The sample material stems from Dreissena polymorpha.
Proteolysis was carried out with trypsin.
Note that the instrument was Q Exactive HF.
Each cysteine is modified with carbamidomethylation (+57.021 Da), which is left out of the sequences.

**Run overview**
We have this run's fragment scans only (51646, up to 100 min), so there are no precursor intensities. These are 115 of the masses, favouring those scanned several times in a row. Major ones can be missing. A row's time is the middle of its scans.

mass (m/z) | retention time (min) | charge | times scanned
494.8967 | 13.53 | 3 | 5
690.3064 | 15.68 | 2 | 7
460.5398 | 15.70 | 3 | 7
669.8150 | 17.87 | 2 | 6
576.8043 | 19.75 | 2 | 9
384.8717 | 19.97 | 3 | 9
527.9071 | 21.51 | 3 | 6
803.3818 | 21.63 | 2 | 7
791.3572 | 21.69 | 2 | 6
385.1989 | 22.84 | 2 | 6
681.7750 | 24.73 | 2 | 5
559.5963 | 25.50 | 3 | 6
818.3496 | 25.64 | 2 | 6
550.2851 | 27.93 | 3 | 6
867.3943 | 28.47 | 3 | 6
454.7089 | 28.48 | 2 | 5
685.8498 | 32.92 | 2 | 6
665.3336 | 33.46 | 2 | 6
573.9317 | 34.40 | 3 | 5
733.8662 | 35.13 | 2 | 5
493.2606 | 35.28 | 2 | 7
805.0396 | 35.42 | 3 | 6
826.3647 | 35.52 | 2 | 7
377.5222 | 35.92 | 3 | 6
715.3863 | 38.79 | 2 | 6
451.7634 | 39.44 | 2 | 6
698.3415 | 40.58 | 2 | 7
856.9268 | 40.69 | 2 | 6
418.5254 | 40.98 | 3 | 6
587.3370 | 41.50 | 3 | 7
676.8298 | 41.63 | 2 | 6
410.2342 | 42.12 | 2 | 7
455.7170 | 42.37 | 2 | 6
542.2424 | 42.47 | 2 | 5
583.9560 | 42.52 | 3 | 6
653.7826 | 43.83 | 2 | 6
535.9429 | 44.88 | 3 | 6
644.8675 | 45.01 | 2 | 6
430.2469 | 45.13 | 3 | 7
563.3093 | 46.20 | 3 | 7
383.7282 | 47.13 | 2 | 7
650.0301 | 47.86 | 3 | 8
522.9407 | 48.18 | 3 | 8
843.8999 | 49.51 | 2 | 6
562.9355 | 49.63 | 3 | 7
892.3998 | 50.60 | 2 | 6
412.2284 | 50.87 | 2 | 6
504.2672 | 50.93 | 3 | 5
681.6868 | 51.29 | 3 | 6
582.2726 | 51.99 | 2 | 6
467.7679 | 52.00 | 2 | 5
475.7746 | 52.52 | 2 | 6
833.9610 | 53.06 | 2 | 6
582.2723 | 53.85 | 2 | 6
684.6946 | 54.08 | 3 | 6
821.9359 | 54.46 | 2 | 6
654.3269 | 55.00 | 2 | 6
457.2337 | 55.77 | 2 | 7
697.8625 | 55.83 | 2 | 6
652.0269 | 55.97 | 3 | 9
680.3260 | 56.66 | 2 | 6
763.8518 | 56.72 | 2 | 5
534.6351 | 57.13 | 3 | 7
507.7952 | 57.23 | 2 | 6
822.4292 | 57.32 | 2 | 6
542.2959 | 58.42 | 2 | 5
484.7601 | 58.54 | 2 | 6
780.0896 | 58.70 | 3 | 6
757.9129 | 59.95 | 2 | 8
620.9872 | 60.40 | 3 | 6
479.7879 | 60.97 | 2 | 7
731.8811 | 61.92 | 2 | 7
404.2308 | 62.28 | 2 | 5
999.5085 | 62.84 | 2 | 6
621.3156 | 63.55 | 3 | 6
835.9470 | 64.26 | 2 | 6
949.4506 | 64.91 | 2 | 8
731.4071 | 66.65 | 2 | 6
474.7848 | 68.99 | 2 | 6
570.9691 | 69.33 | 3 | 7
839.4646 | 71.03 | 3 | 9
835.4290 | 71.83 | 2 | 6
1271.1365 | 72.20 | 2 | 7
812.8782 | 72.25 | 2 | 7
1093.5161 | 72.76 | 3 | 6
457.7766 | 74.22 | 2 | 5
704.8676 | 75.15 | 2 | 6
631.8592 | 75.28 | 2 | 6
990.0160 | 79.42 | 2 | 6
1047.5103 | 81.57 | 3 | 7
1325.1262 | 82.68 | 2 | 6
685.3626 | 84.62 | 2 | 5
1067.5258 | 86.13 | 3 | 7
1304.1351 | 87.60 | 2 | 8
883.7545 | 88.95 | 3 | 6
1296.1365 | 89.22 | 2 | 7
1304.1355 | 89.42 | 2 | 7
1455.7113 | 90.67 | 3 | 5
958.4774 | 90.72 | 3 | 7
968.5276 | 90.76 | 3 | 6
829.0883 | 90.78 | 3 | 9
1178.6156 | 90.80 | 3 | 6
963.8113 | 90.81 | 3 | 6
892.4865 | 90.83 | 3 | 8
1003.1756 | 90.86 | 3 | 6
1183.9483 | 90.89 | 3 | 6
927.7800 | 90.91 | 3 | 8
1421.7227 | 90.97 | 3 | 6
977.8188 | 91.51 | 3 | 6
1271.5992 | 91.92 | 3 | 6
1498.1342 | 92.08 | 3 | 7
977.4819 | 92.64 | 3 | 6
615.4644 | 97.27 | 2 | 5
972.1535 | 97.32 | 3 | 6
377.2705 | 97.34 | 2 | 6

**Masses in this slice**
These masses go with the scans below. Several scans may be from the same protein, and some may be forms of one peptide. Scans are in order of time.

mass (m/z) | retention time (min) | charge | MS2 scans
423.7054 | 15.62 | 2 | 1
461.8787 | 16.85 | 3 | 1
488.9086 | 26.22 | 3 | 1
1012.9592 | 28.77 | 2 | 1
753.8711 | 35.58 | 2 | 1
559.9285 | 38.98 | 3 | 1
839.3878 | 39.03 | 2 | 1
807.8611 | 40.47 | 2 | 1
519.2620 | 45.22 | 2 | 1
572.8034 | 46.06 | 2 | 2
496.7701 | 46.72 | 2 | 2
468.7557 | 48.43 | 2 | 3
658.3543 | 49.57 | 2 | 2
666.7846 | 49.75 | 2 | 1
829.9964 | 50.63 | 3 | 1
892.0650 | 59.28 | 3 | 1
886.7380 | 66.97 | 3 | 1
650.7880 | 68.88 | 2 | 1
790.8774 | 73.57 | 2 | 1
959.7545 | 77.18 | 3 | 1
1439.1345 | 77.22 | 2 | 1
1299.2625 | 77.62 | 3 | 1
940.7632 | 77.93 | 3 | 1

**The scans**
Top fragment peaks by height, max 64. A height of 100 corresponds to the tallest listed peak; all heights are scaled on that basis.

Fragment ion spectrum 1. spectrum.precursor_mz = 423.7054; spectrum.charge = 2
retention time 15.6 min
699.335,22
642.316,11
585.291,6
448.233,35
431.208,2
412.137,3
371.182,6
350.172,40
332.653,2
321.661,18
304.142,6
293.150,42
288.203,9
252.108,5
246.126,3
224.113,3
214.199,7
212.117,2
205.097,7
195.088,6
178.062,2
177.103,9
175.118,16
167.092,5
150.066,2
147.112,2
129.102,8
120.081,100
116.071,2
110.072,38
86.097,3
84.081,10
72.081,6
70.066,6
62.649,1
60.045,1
Proposed sequence: FGGHCIR
Confidence: confident, 99%
Other possibilities: nothing close
Marked peaks: 86.097 imm(L/I) | 110.072 imm(H) | 120.081 imm(F) | 167.092 internal-GH-CO | 175.118 y1 | 177.103 a2 | 195.088 internal-GH | 205.097 b2 | 252.108 internal-GGH | 288.203 y2 | 293.150 y4^2 | 321.661 y5^2 | 350.172 y6^2 | 412.137 internal-GGHC | 431.208 y3-NH3 | 448.233 y3 | 585.291 y4 | 642.316 y5 | 699.335 y6

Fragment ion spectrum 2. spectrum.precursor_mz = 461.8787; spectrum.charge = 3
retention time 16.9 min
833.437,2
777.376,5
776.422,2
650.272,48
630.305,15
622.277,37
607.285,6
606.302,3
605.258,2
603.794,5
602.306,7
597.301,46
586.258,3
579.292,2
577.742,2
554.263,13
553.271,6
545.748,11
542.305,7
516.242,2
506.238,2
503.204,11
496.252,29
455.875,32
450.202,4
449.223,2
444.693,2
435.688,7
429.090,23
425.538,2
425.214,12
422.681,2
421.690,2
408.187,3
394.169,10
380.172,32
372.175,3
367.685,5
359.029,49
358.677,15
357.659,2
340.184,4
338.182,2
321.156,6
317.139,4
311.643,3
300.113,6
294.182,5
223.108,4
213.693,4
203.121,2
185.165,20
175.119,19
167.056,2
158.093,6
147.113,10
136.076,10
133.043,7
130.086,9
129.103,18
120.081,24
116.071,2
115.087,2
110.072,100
Proposed sequence: CREGFHTASYR
Confidence: confident, 99%
Other possibilities: nothing close
Marked peaks: 110.072 imm(H) | 120.081 imm(F) | 133.043 a1 | 136.076 imm(Y) | 158.093 y1-NH3 | 175.119 y1 | 300.113 b2-NH3 | 317.139 b2 | 321.156 y2-NH3 | 338.182 y2 | 358.677 y6-H2O^2 | 367.685 y6^2 | 394.169 b6^2 | 408.187 y3-NH3 | 425.214 y3 | 435.688 b7-H2O^2 | 444.693 b7^2 | 455.875 precursor-H2O^3 | 496.252 y4 | 503.204 b4 | 579.292 y5-H2O | 597.301 y5 | 605.258 b10^2 | 622.277 a5 | 650.272 b5

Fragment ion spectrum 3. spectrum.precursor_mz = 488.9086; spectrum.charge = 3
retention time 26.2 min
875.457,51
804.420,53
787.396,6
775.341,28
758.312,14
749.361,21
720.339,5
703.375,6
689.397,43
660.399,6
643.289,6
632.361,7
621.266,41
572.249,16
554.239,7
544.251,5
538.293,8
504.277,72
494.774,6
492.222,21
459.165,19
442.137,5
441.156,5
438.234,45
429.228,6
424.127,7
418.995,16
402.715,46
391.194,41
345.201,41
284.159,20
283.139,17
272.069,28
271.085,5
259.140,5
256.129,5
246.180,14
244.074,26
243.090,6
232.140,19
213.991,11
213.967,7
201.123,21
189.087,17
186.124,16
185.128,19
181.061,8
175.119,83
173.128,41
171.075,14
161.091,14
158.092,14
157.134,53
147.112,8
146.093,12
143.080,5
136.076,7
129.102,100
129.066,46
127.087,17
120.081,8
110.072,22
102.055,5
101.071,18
Proposed sequence: QCTSIAN[Deamidated]GKITDR
Confidence: confident, 99%
Other possibilities: nothing close
Marked peaks: 101.071 a1 | 157.134 internal-IA-CO | 158.092 y1-NH3 | 161.091 internal-TS-CO | 171.075 internal-TS-H2O | 173.128 internal-SI-CO | 175.119 y1 | 185.128 internal-IA | 186.124 internal-GK | 189.087 internal-TS | 201.123 internal-SI | 271.085 b2-H2O | 272.069 b2-NH3 | 345.201 y6^2 | 391.194 y3 | 402.715 y7^2 | 429.228 y8-H2O^2 | 438.234 y8^2 | 459.165 b4-H2O | 494.774 y9^2 | 504.277 y4 | 538.293 y10^2 | 572.249 b5-H2O | 643.289 b6-H2O | 689.397 y6 | 758.312 b7-H2O | 787.396 y7-NH3 | 804.420 y7 | 875.457 y8

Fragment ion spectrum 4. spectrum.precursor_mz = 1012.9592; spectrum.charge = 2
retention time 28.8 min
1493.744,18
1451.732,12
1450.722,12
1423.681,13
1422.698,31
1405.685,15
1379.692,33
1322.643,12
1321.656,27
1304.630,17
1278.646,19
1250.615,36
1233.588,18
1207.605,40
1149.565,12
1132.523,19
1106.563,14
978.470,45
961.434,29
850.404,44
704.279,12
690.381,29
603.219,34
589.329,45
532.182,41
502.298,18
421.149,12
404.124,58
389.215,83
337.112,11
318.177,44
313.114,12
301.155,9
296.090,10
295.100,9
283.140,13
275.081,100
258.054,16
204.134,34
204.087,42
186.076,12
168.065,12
Proposed sequence: NCEQATATK[Carbamyl]QCTSIANGK
Confidence: probable, 90%
Other possibilities: nothing close
Marked peaks: 204.134 y2 | 258.054 b2-NH3 | 275.081 b2 | 318.177 y3 | 389.215 y4 | 404.124 b3 | 502.298 y5 | 532.182 b4 | 589.329 y6 | 603.219 b5 | 690.381 y7 | 850.404 y8 | 961.434 y9-NH3 | 978.470 y9 | 1149.565 y10 | 1233.588 y11-NH3 | 1250.615 y11 | 1304.630 y12-NH3 | 1321.656 y12 | 1405.685 y13-NH3 | 1422.698 y13 | 1493.744 y14

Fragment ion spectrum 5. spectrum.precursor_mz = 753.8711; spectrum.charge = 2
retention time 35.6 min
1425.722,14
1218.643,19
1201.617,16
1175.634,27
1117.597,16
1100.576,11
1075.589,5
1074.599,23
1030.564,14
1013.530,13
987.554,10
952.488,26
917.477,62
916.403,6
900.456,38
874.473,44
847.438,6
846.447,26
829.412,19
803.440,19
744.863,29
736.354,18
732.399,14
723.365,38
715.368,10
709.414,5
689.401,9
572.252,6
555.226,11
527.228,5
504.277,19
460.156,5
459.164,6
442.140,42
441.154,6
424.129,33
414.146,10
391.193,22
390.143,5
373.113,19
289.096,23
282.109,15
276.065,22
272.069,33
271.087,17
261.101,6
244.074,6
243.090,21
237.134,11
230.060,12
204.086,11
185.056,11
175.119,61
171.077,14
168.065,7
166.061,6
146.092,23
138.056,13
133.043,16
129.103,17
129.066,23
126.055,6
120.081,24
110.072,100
Against scan 3, the neutral mass is about 42.02 Da heavier. Recurring here: that scan's y1, y3 and y4. Moved by the same mass: scan 3's y7 to 846.447, y8 to 917.477.
Proposed sequence: QCTSIANGK[Carbamyl]ITDR
Confidence: probable, 90%
Other possibilities: nothing close
Marked peaks: 133.043 imm(C(cam)) | 175.119 y1 | 261.101 a2 | 271.087 b2-H2O | 272.069 b2-NH3 | 289.096 b2 | 373.113 b3-NH3 | 390.143 b3 | 391.193 y3 | 459.164 b4-H2O | 504.277 y4 | 572.252 b5-H2O | 715.368 y6-NH3 | 732.399 y6 | 744.863 precursor-H2O^2 | 829.412 y7-NH3 | 846.447 y7 | 900.456 y8-NH3 | 917.477 y8 | 1013.530 y9-NH3 | 1030.564 y9 | 1100.576 y10-NH3 | 1117.597 y10 | 1201.617 y11-NH3 | 1218.643 y11

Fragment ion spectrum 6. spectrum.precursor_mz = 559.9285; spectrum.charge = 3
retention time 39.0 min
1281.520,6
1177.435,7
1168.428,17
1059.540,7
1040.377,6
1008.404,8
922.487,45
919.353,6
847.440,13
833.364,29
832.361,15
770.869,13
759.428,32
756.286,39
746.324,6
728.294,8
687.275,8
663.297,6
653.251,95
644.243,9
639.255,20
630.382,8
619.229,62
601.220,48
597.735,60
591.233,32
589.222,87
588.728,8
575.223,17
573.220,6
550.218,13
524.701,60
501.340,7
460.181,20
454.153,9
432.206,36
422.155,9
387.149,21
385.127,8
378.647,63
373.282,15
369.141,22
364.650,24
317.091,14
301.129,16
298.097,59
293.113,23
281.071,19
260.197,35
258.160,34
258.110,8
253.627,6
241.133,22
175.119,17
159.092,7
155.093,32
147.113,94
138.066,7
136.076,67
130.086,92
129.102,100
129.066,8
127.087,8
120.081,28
Proposed sequence: HCSSFHYEEQLLK
Confidence: confident, 99%
Other possibilities: nothing close
Marked peaks: 120.081 imm(F) | 129.102 y1-H2O | 130.086 y1-NH3 | 136.076 imm(Y) | 147.113 y1 | 258.110 internal-EQ | 260.197 y2 | 293.113 internal-YE | 298.097 b2 | 301.129 internal-HY | 369.141 internal-EEQ-H2O | 373.282 y3 | 378.647 b6^2 | 385.127 b3 | 387.149 internal-EEQ | 422.155 internal-YEE | 454.153 b4-H2O | 460.181 b7^2 | 501.340 y4 | 524.701 b8^2 | 550.218 internal-YEEQ | 589.222 b9^2 | 591.233 a5 | 601.220 b5-H2O | 619.229 b5 | 630.382 y5 | 644.243 b10-H2O^2 | 653.251 b10^2 | 728.294 a6 | 756.286 b6 | 759.428 y6 | 919.353 b7 | 922.487 y7 | 1059.540 y8 | 1177.435 b9

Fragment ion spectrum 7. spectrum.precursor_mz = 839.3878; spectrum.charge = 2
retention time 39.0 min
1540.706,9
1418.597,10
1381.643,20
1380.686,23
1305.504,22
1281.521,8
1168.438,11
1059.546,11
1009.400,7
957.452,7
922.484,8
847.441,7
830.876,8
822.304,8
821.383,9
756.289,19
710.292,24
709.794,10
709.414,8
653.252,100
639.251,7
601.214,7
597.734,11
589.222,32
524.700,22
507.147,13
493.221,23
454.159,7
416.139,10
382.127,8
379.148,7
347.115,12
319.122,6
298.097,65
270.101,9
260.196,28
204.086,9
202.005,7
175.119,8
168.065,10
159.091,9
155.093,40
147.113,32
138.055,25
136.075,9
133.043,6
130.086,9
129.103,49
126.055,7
The same neutral mass as scan 6, in a different charge state and at about the same time. Shared peaks include that scan's b6, b8^2, b9^2, b10^2, y1, y2, y7 and y8.
Proposed sequence: HCSSFHYEEQLLK
Confidence: confident, 99%
Other possibilities: nothing close
Marked peaks: 129.103 y1-H2O | 130.086 y1-NH3 | 133.043 imm(C(cam)) | 136.075 imm(Y) | 147.113 y1 | 260.196 y2 | 270.101 a2 | 298.097 b2 | 524.700 b8^2 | 589.222 b9^2 | 601.214 b5-H2O | 653.252 b10^2 | 709.794 b11^2 | 756.289 b6 | 830.876 precursor-NH3^2 | 922.484 y7 | 1059.546 y8 | 1305.504 b10 | 1380.686 y11 | 1418.597 b11 | 1540.706 y12

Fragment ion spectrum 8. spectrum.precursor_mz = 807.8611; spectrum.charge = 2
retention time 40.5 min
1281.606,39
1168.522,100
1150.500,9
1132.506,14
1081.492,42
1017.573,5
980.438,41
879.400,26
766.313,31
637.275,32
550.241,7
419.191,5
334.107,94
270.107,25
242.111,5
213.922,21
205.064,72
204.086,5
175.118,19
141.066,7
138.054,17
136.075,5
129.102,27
Proposed sequence: M[Oxidation]GEISTTLESCTNR
Confidence: confident, 99%
Other possibilities: nothing close
Marked peaks: 141.066 b2-CH4SO | 175.118 y1 | 205.064 b2 | 270.107 b3-CH4SO | 334.107 b3 | 550.241 y4 | 637.275 y5 | 766.313 y6 | 879.400 y7 | 980.438 y8 | 1081.492 y9 | 1168.522 y10 | 1281.606 y11

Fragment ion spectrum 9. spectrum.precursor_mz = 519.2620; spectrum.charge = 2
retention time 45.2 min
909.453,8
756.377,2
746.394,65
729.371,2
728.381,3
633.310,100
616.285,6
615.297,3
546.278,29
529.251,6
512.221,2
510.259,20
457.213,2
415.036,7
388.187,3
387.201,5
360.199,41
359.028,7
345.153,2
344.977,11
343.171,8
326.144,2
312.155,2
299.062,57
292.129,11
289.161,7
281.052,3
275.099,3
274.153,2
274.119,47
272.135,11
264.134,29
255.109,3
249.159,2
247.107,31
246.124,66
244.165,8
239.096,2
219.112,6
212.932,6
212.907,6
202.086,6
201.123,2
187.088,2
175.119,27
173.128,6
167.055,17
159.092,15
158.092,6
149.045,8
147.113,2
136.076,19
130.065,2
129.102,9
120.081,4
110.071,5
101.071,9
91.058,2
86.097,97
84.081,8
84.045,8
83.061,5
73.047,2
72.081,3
Proposed sequence: QYISWANR
Confidence: confident, 99%
Other possibilities: nothing close
Marked peaks: 84.045 imm(Q-NH3) | 86.097 imm(L/I) | 101.071 a1 | 136.076 imm(Y) | 158.092 y1-NH3 | 159.092 imm(W) | 173.128 internal-IS-CO | 175.119 y1 | 201.123 internal-IS | 264.134 a2 | 272.135 y2-NH3 | 274.119 b2-H2O | 275.099 b2-NH3 | 289.161 y2 | 292.129 b2 | 343.171 y3-NH3 | 345.153 internal-SWA | 360.199 y3 | 387.201 b3-H2O | 388.187 b3-NH3 | 510.259 precursor-H2O^2 | 529.251 y4-NH3 | 546.278 y4 | 615.297 y5-H2O | 616.285 y5-NH3 | 633.310 y5 | 728.381 y6-H2O | 729.371 y6-NH3 | 746.394 y6 | 909.453 y7

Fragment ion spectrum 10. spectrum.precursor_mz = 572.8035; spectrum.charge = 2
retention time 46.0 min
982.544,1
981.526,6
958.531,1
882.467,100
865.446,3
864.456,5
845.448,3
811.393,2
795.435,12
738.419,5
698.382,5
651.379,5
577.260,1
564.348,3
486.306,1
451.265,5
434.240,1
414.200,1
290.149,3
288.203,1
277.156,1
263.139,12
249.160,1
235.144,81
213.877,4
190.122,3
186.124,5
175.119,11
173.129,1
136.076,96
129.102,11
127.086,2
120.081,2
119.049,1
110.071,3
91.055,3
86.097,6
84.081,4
Proposed sequence: YVSGSSLYIR
Confidence: confident, 99%
Other possibilities: nothing close
Marked peaks: 86.097 imm(L/I) | 136.076 imm(Y) | 175.119 y1 | 235.144 a2 | 249.160 internal-LY-CO | 263.139 b2 | 277.156 internal-LY | 288.203 y2 | 434.240 y3-NH3 | 451.265 y3 | 564.348 y4 | 651.379 y5 | 738.419 y6 | 795.435 y7 | 864.456 y8-H2O | 865.446 y8-NH3 | 882.467 y8 | 981.526 y9

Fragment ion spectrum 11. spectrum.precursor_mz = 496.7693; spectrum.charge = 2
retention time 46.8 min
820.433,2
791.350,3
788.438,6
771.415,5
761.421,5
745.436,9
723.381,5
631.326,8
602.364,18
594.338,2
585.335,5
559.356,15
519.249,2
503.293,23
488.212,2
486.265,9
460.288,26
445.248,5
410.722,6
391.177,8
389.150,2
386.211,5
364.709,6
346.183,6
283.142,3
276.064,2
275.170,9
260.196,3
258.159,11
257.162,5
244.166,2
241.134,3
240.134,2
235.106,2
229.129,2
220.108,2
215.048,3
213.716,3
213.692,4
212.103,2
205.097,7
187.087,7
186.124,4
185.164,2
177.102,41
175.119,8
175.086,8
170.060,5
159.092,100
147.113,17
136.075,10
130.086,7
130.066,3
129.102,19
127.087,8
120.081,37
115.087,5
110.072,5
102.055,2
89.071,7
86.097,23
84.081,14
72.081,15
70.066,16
Proposed sequence: GFWVGK[Carbamyl]QK
Confidence: probable, 90%
Other possibilities: nothing close
Marked peaks: 72.081 imm(V) | 84.081 imm(K-NH3) | 120.081 imm(F) | 129.102 y1-H2O | 130.086 y1-NH3 | 147.113 y1 | 159.092 imm(W) | 177.102 a2 | 187.087 b2-H2O | 205.097 b2 | 229.129 internal-GK[Carbamyl] | 257.162 y2-H2O | 275.170 y2 | 386.211 y6-NH3^2 | 391.177 b3 | 486.265 y4-NH3 | 503.293 y4 | 585.335 y5-NH3 | 602.364 y5 | 771.415 y6-NH3 | 788.438 y6

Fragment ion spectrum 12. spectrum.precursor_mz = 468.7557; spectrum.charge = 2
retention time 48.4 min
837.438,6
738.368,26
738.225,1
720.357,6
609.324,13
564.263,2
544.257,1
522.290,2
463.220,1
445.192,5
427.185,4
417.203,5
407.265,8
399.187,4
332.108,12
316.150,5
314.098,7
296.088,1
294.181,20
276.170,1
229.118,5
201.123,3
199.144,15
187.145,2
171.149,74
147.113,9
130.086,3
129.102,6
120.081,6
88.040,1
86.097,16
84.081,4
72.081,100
Proposed sequence: unidentified

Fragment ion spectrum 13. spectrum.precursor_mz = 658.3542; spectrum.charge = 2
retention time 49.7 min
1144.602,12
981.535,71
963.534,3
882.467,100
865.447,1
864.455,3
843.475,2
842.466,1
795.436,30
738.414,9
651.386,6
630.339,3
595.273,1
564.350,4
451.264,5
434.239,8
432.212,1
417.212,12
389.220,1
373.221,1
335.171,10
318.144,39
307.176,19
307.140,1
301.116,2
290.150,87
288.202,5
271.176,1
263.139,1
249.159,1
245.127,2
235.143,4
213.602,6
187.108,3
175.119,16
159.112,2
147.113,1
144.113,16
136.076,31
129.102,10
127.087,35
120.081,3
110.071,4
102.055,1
Relative to scan 10, this peptide measures about 171.10 Da heavier. Recurring here: that scan's y2, y3, y4, y5, y6, y7, y8 and y9. Moved by the same mass: scan 10's b2 to 434.239 (b3 here).
Proposed sequence: K[Carbamyl]YVSGSSLYIR
Confidence: probable, 85%
Other possibilities: [Carbamyl]-KYVSGSSLYIR - unlikely, 5%
Marked peaks, assuming the first: 136.076 imm(Y) | 144.113 a1 | 159.112 internal-VS-CO | 175.119 y1 | 187.108 internal-VS | 235.143 internal-YV-CO | 263.139 internal-YV | 271.176 y2-NH3 | 288.202 y2 | 307.176 a2 | 318.144 b2-NH3 | 335.171 b2 | 389.220 y7-H2O^2 | 417.212 b3-NH3 | 434.239 b3 | 451.264 y3 | 564.350 y4 | 651.386 y5 | 738.414 y6 | 795.436 y7 | 864.455 y8-H2O | 865.447 b8 | 882.467 y8 | 963.534 y9-H2O | 981.535 y9 | 1144.602 y10

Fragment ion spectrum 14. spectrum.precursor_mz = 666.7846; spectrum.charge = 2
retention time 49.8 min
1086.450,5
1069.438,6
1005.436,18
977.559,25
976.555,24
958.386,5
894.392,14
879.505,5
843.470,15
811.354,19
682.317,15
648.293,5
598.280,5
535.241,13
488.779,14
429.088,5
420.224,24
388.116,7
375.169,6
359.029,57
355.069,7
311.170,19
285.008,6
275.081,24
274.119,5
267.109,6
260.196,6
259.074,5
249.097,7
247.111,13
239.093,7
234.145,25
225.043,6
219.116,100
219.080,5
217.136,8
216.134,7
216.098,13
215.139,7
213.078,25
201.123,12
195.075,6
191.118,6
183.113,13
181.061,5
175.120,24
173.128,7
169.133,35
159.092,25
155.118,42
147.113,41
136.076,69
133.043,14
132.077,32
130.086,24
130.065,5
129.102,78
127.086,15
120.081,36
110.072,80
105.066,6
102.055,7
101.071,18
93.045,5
Proposed sequence: M[Oxidation]VQM[Oxidation]EFDWSK
Confidence: confident, 99%
Other possibilities: nothing close
Marked peaks: 101.071 imm(Q) | 102.055 imm(E) | 120.081 imm(F) | 129.102 y1-H2O | 130.086 y1-NH3 | 147.113 y1 | 159.092 imm(W) | 183.113 b2-CH4SO | 216.134 y2-H2O | 219.116 a2 | 234.145 y2 | 247.111 b2 | 311.170 b3-CH4SO | 375.169 b3 | 420.224 y3 | 535.241 y4 | 682.317 y5 | 811.354 y6 | 894.392 y7-CH4SO | 958.386 y7 | 1069.438 y8-NH3 | 1086.450 y8

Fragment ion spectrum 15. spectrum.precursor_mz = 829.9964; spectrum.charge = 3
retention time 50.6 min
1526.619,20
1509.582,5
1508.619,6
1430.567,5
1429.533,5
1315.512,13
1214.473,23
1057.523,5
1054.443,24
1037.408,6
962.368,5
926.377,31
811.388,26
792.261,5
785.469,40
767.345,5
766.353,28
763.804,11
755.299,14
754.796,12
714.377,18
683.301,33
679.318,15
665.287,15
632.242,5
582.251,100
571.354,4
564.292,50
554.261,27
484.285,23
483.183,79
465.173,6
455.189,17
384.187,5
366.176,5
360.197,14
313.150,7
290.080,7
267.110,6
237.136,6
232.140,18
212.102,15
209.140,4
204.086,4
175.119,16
Proposed sequence: CEN[Deamidated]GGLCVAPNTCQCSDGFQGR
Confidence: probable, 95%
Other possibilities: nothing close
Marked peaks: 175.119 y1 | 212.102 internal-PN | 232.140 y2 | 290.080 b2 | 313.150 internal-PNT | 360.197 y3 | 384.187 internal-APNT | 564.292 y5 | 632.242 b6 | 679.318 y6 | 754.796 y13-H2O^2 | 755.299 y13-NH3^2 | 763.804 y13^2 | 766.353 y7 | 792.261 b7 | 926.377 y8 | 962.368 b9 | 1037.408 y9-NH3 | 1054.443 y9 | 1214.473 y10 | 1315.512 y11 | 1429.533 y12 | 1508.619 y13-H2O | 1509.582 y13-NH3 | 1526.619 y13

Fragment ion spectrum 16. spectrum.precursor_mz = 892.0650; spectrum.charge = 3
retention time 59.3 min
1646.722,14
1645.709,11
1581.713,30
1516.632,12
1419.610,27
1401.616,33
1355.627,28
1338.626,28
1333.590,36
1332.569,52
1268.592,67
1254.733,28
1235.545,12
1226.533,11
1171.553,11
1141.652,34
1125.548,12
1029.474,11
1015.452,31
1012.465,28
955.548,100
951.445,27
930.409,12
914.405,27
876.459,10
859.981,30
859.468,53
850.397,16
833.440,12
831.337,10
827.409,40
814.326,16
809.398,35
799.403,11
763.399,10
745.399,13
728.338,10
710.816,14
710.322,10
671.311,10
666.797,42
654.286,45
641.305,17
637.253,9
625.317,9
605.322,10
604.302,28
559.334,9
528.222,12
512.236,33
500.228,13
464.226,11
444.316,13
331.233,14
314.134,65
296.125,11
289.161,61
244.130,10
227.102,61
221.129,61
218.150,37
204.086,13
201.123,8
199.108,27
Proposed sequence: QEQNK[Carbamyl]CVVPESPGYTYM[Oxidation]SLDGGR
Confidence: probable, 85%
Other possibilities: anything else - unlikely, 15%
Marked peaks: 289.161 y3 | 296.125 internal-PES-H2O | 314.134 internal-PES | 604.302 y6 | 654.286 b5-NH3 | 666.797 y12^2 | 671.311 b5 | 710.322 y13^2 | 814.326 b6-NH3 | 831.337 b6 | 850.397 y8-CH4SO | 914.405 y8 | 930.409 b7 | 951.445 y9-CH4SO | 1012.465 b8-NH3 | 1015.452 y9 | 1029.474 b8 | 1235.545 y11 | 1268.592 y12-CH4SO | 1332.569 y12 | 1355.627 y13-CH4SO | 1401.616 y13-H2O | 1419.610 y13 | 1581.713 y15-CH4SO | 1645.709 y15 | 1646.722 y15+i

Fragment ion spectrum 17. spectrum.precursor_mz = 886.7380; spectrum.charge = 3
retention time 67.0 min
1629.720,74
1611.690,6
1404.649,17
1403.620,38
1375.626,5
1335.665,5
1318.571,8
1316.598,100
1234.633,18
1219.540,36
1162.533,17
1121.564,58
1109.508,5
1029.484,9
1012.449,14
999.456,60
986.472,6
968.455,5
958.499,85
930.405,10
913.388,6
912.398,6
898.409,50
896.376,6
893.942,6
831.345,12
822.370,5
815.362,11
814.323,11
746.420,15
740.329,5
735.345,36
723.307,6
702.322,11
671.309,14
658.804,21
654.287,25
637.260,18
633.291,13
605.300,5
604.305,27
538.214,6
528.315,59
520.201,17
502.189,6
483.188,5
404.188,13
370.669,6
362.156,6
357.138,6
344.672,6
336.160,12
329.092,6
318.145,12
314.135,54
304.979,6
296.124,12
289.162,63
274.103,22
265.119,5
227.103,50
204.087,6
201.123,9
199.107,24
Compared with scan 16, the neutral mass is about 15.98 Da lighter. The peaks in common include that scan's b5, b6, b7, b8, y3 and y6. Moved by the same mass, divided by the ion's charge: scan 16's y8 to 898.409, y9 to 999.456, y11 to 1219.540, y12 to 1316.598, y12^2 to 658.804.
Proposed sequence: QEQNK[Carbamyl]CVVPESPGYTYMSLDGGR
Confidence: probable, 90%
Other possibilities: nothing close
Marked peaks: 199.107 internal-PE-CO | 201.123 internal-SL | 227.103 internal-PE | 265.119 internal-YT | 289.162 y3 | 296.124 internal-PES-H2O | 314.135 internal-PES | 318.145 internal-PGY | 336.160 b5^2 | 404.188 y4 | 483.188 b4-NH3 | 604.305 y6 | 654.287 b5-NH3 | 658.804 y12^2 | 671.309 b5 | 702.322 y13^2 | 735.345 y7 | 740.329 b13-NH3^2 | 814.323 b6-NH3 | 815.362 y15^2 | 831.345 b6 | 898.409 y8 | 912.398 b7-H2O | 913.388 b7-NH3 | 930.405 b7 | 999.456 y9 | 1012.449 b8-NH3 | 1029.484 b8 | 1109.508 b9-NH3 | 1162.533 y10 | 1219.540 y11 | 1316.598 y12 | 1403.620 y13 | 1611.690 y15-H2O | 1629.720 y15

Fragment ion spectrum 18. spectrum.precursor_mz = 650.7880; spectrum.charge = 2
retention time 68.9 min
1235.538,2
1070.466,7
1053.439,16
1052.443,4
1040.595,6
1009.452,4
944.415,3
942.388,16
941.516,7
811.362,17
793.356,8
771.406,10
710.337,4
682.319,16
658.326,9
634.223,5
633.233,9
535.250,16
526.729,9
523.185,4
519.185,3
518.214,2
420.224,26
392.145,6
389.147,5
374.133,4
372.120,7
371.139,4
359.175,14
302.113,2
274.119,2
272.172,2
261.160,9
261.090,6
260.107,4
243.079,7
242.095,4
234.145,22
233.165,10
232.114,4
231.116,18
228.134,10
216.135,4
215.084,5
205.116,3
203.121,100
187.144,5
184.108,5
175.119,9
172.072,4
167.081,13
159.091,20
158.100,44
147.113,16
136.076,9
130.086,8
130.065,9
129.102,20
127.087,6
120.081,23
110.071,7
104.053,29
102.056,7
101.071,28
Relative to scan 14, this peptide measures about 31.99 Da lighter. The peaks in common include scan 14's y1, y2, y3, y4, y5 and y6.
Proposed sequence: MVQMEFDWSK
Confidence: confident, 99%
Other possibilities: nothing close
Marked peaks: 101.071 imm(Q) | 102.056 imm(E) | 104.053 imm(M) | 120.081 imm(F) | 129.102 y1-H2O | 130.086 y1-NH3 | 147.113 y1 | 159.091 imm(W) | 203.121 a2 | 216.135 y2-H2O | 228.134 internal-VQ | 231.116 b2 | 234.145 y2 | 243.079 internal-ME-H2O | 260.107 internal-QM | 261.090 internal-ME | 274.119 internal-WS | 302.113 internal-DW | 359.175 b3 | 371.139 internal-QME-H2O | 374.133 internal-EFD-H2O | 389.147 internal-QME | 392.145 internal-EFD | 420.224 y3 | 523.185 internal-MEFD | 526.729 y8-H2O^2 | 535.250 y4 | 682.319 y5 | 793.356 y6-H2O | 811.362 y6 | 1052.443 y8-H2O | 1053.439 y8-NH3 | 1070.466 y8

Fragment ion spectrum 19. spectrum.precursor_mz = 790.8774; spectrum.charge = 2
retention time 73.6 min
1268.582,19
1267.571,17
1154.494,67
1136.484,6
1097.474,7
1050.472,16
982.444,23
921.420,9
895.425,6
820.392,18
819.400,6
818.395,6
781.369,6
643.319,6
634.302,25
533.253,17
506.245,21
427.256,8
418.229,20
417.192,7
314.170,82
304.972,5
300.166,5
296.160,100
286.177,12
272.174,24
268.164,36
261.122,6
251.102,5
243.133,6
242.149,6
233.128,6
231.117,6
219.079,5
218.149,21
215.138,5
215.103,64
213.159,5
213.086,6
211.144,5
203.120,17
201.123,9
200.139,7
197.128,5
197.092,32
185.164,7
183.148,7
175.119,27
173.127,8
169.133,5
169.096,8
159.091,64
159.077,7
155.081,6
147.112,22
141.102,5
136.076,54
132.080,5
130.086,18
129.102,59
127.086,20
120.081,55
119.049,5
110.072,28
Proposed sequence: [Acetyl]-ATVLGDSNFTDAEAK
Confidence: confident, 99%
Other possibilities: nothing close
Marked peaks: 120.081 imm(F) | 129.102 y1-H2O | 130.086 y1-NH3 | 147.112 y1 | 185.164 internal-VL-CO | 197.092 b2-H2O | 200.139 y2-H2O | 201.123 y2-NH3 | 213.159 internal-VL | 215.103 b2 | 218.149 y2 | 286.177 a3 | 296.160 b3-H2O | 314.170 b3 | 418.229 y4 | 427.256 b4 | 533.253 y5 | 634.302 y6 | 781.369 y7 | 982.444 y9 | 1097.474 y10 | 1136.484 y11-H2O | 1154.494 y11 | 1267.571 y12 | 1268.582 y12+i

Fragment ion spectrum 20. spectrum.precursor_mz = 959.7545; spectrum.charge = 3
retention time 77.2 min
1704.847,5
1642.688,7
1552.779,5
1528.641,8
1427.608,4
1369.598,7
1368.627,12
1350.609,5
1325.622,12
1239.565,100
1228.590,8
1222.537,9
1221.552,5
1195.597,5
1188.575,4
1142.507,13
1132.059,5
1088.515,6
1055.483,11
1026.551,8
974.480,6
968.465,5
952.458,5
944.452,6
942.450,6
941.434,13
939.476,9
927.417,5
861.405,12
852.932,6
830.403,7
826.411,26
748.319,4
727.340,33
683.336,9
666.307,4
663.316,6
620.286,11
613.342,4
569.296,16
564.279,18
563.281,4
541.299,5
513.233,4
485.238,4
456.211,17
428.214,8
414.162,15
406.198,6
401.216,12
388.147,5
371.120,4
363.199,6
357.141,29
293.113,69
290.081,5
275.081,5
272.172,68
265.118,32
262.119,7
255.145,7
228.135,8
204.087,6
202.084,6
Proposed sequence: YEIPSGDVLNFNCEPSNDVYYEPR
Confidence: probable, 90%
Other possibilities: nothing close
Marked peaks: 202.084 internal-SN | 228.135 internal-LN | 255.145 y2-NH3 | 262.119 internal-NF | 265.118 a2 | 272.172 y2 | 275.081 internal-NC | 290.081 internal-CE | 293.113 b2 | 357.141 internal-PSGD | 401.216 y3 | 406.198 b3 | 414.162 internal-PSND | 456.211 internal-PSGDV | 485.238 b4-H2O | 513.233 internal-PSNDV | 564.279 y4 | 569.296 internal-PSGDVL | 620.286 y10^2 | 727.340 y5 | 826.411 y6 | 861.405 b8 | 941.434 y7 | 974.480 b9 | 1055.483 y8 | 1088.515 b10 | 1142.507 y9 | 1221.552 y10-H2O | 1222.537 y10-NH3 | 1239.565 y10 | 1350.609 y11-H2O | 1368.627 y11 | 1528.641 y12 | 1642.688 y13

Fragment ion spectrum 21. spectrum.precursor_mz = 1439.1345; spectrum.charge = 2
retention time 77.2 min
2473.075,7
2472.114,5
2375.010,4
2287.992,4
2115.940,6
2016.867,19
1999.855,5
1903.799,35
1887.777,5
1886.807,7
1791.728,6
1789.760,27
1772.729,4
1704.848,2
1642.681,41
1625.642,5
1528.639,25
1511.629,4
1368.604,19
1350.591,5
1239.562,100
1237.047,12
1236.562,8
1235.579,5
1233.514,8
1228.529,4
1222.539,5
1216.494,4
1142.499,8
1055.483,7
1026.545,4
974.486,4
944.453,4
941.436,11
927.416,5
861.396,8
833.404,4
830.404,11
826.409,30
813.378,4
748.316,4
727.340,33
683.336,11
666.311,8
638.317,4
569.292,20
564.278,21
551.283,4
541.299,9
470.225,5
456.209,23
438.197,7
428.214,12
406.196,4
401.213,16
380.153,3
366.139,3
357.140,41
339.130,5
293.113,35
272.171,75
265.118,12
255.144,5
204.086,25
The same neutral mass as scan 20, at another charge and at about the same time. Shared peaks include that scan's y6, y7, y8, y9, y10, y11, y12 and y13.
Proposed sequence: YEIPSGDVLNFNCEPSNDVYYEPR
Confidence: confident, 99%
Other possibilities: nothing close
Marked peaks: 255.144 y2-NH3 | 265.118 a2 | 272.171 y2 | 293.113 b2 | 357.140 internal-PSGD | 401.213 y3 | 406.196 b3 | 456.209 internal-PSGDV | 564.278 y4 | 569.292 internal-PSGDVL | 727.340 y5 | 826.409 y6 | 833.404 a8 | 861.396 b8 | 941.436 y7 | 974.486 b9 | 1055.483 y8 | 1142.499 y9 | 1222.539 y10-NH3 | 1239.562 y10 | 1350.591 y11-H2O | 1368.604 y11 | 1528.639 y12 | 1625.642 y13-NH3 | 1642.681 y13 | 1772.729 y14-NH3 | 1789.760 y14 | 1903.799 y15 | 1999.855 y16-NH3 | 2016.867 y16 | 2115.940 y17 | 2287.992 y19 | 2375.010 y20

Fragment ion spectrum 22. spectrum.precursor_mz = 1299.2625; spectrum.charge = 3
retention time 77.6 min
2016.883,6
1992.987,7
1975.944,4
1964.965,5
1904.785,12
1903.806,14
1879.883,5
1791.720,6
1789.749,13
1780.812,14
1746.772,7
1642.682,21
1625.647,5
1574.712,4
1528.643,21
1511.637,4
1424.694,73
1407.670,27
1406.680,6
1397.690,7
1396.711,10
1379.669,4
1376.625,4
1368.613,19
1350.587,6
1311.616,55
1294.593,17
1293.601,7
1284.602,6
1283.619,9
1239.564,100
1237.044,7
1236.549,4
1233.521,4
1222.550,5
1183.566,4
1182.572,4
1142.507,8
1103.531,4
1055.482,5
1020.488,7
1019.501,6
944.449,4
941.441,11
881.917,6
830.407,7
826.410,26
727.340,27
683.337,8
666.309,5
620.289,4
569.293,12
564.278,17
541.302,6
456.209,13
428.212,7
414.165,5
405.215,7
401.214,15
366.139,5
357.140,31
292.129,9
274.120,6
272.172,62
Compared with scan 21, the neutral mass is about 1018.51 Da heavier. Shared peaks include that scan's y9, y10, y11, y12, y13, y14, y15 and y16. Shifted by that mass: scan 21's b2 to 1311.616 (b10 here), b3 to 1424.694 (b11 here), b8 to 1879.883 (b16 here), b9 to 1992.987 (b17 here).
Proposed sequence: QYISWANRYEIPSGDVLNFNCEPSNDVYYEPR
Confidence: confident, 99%
Other possibilities: nothing close
Marked peaks: 272.172 y2 | 274.120 b2-H2O | 292.129 b2 | 357.140 internal-PSGD | 401.214 y3 | 405.215 b3 | 414.165 internal-PSND | 456.209 internal-PSGDV | 564.278 y4 | 569.293 internal-PSGDVL | 620.289 y10^2 | 727.340 y5 | 826.410 y6 | 881.917 b15-H2O^2 | 941.441 y7 | 1019.501 b8 | 1055.482 y8 | 1142.507 y9 | 1182.572 b9 | 1183.566 b9+i | 1222.550 y10-NH3 | 1236.549 y21^2 | 1237.044 y21^2+i | 1239.564 y10 | 1283.619 a10 | 1293.601 precursor-NH3^3 | 1294.593 b10-NH3 | 1311.616 b10 | 1350.587 y11-H2O | 1368.613 y11 | 1396.711 a11 | 1406.680 b11-H2O | 1407.670 b11-NH3 | 1424.694 b11 | 1528.643 y12 | 1625.647 y13-NH3 | 1642.682 y13 | 1780.812 b15 | 1789.749 y14 | 1879.883 b16 | 1903.806 y15 | 1975.944 b17-NH3 | 1992.987 b17 | 2016.883 y16

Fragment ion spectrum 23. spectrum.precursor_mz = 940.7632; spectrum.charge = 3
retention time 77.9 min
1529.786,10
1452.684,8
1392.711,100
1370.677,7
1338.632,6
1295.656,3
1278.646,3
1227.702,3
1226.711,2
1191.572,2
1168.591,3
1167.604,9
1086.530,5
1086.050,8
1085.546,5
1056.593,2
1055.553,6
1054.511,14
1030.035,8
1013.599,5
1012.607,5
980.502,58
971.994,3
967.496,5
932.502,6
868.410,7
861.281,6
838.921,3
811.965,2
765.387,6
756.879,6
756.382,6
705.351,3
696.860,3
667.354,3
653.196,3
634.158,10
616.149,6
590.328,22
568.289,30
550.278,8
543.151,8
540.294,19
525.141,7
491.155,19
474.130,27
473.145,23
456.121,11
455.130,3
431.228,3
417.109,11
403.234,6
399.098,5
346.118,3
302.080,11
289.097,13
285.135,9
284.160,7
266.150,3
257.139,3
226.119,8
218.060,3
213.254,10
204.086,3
Proposed sequence: unassigned

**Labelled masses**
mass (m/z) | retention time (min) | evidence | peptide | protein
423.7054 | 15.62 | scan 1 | FGGHCIR | Uncharacterized protein (A0A9D4FJQ2)
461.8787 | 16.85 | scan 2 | CREGFHTASYR | Uncharacterized protein (A0A9D4FJQ2)
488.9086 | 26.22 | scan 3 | QCTSIAN[Deamidated]GKITDR | Uncharacterized protein (A0A9D4FJQ2)
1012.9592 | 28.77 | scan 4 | NCEQATATK[Carbamyl]QCTSIANGK | Uncharacterized protein (A0A9D4FJQ2)
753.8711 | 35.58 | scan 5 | QCTSIANGK[Carbamyl]ITDR | Uncharacterized protein (A0A9D4FJQ2)
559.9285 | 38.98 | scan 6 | HCSSFHYEEQLLK | C1q domain-containing protein (A0A9D4D6K5)
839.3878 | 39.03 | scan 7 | HCSSFHYEEQLLK | C1q domain-containing protein (A0A9D4D6K5)
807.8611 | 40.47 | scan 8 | M[Oxidation]GEISTTLESCTNR | C1q domain-containing protein (A0A9D4D6K5)
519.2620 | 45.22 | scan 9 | QYISWANR | Uncharacterized protein (A0A9D4FJQ2)
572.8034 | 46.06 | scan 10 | YVSGSSLYIR | Uncharacterized protein (A0A9D4FJQ2)
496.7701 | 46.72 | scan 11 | GFWVGK[Carbamyl]QK | Uncharacterized protein (A0A9D4FJQ2)
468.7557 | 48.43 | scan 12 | unknown | -
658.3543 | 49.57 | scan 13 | K[Carbamyl]YVSGSSLYIR (site uncertain) | Uncharacterized protein (A0A9D4FJQ2)
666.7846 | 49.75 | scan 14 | M[Oxidation]VQM[Oxidation]EFDWSK | C1q domain-containing protein (A0A9D4D6K5)
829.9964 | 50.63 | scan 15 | CEN[Deamidated]GGLCVAPNTCQCSDGFQGR | Uncharacterized protein (A0A9D4FJQ2)
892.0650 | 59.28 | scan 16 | QEQNK[Carbamyl]CVVPESPGYTYM[Oxidation]SLDGGR | Uncharacterized protein (A0A9D4FJQ2)
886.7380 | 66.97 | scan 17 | QEQNK[Carbamyl]CVVPESPGYTYMSLDGGR | Uncharacterized protein (A0A9D4FJQ2)
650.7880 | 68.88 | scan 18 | MVQMEFDWSK | C1q domain-containing protein (A0A9D4D6K5)
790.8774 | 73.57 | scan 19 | [Acetyl]-ATVLGDSNFTDAEAK | Annexin (A0A9D4EHH8)
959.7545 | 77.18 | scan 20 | YEIPSGDVLNFNCEPSNDVYYEPR | Uncharacterized protein (A0A9D4FJQ2)
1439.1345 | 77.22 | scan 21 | YEIPSGDVLNFNCEPSNDVYYEPR | Uncharacterized protein (A0A9D4FJQ2)
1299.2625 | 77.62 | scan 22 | QYISWANRYEIPSGDVLNFNCEPSNDVYYEPR | Uncharacterized protein (A0A9D4FJQ2)
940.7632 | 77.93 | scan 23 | unknown | -

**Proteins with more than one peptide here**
- Scans 1, 2, 3, 4, 5, 9, 10, 11, 13, 15, 16, 17, 20, 21 and 22: 12 peptides of Uncharacterized protein (DPMN_152533, A0A9D4FJQ2). These scans cover residues 89-99, 182-204, 283-293, 388-431, 501-532, 541-548 and 577-583 of its 898 residues.
- Scans 6, 7, 8, 14 and 18: 3 peptides of C1q domain-containing protein (DPMN_045756, A0A9D4D6K5). These scans cover residues 10-22, 24-33 and 49-62 of its 175 residues.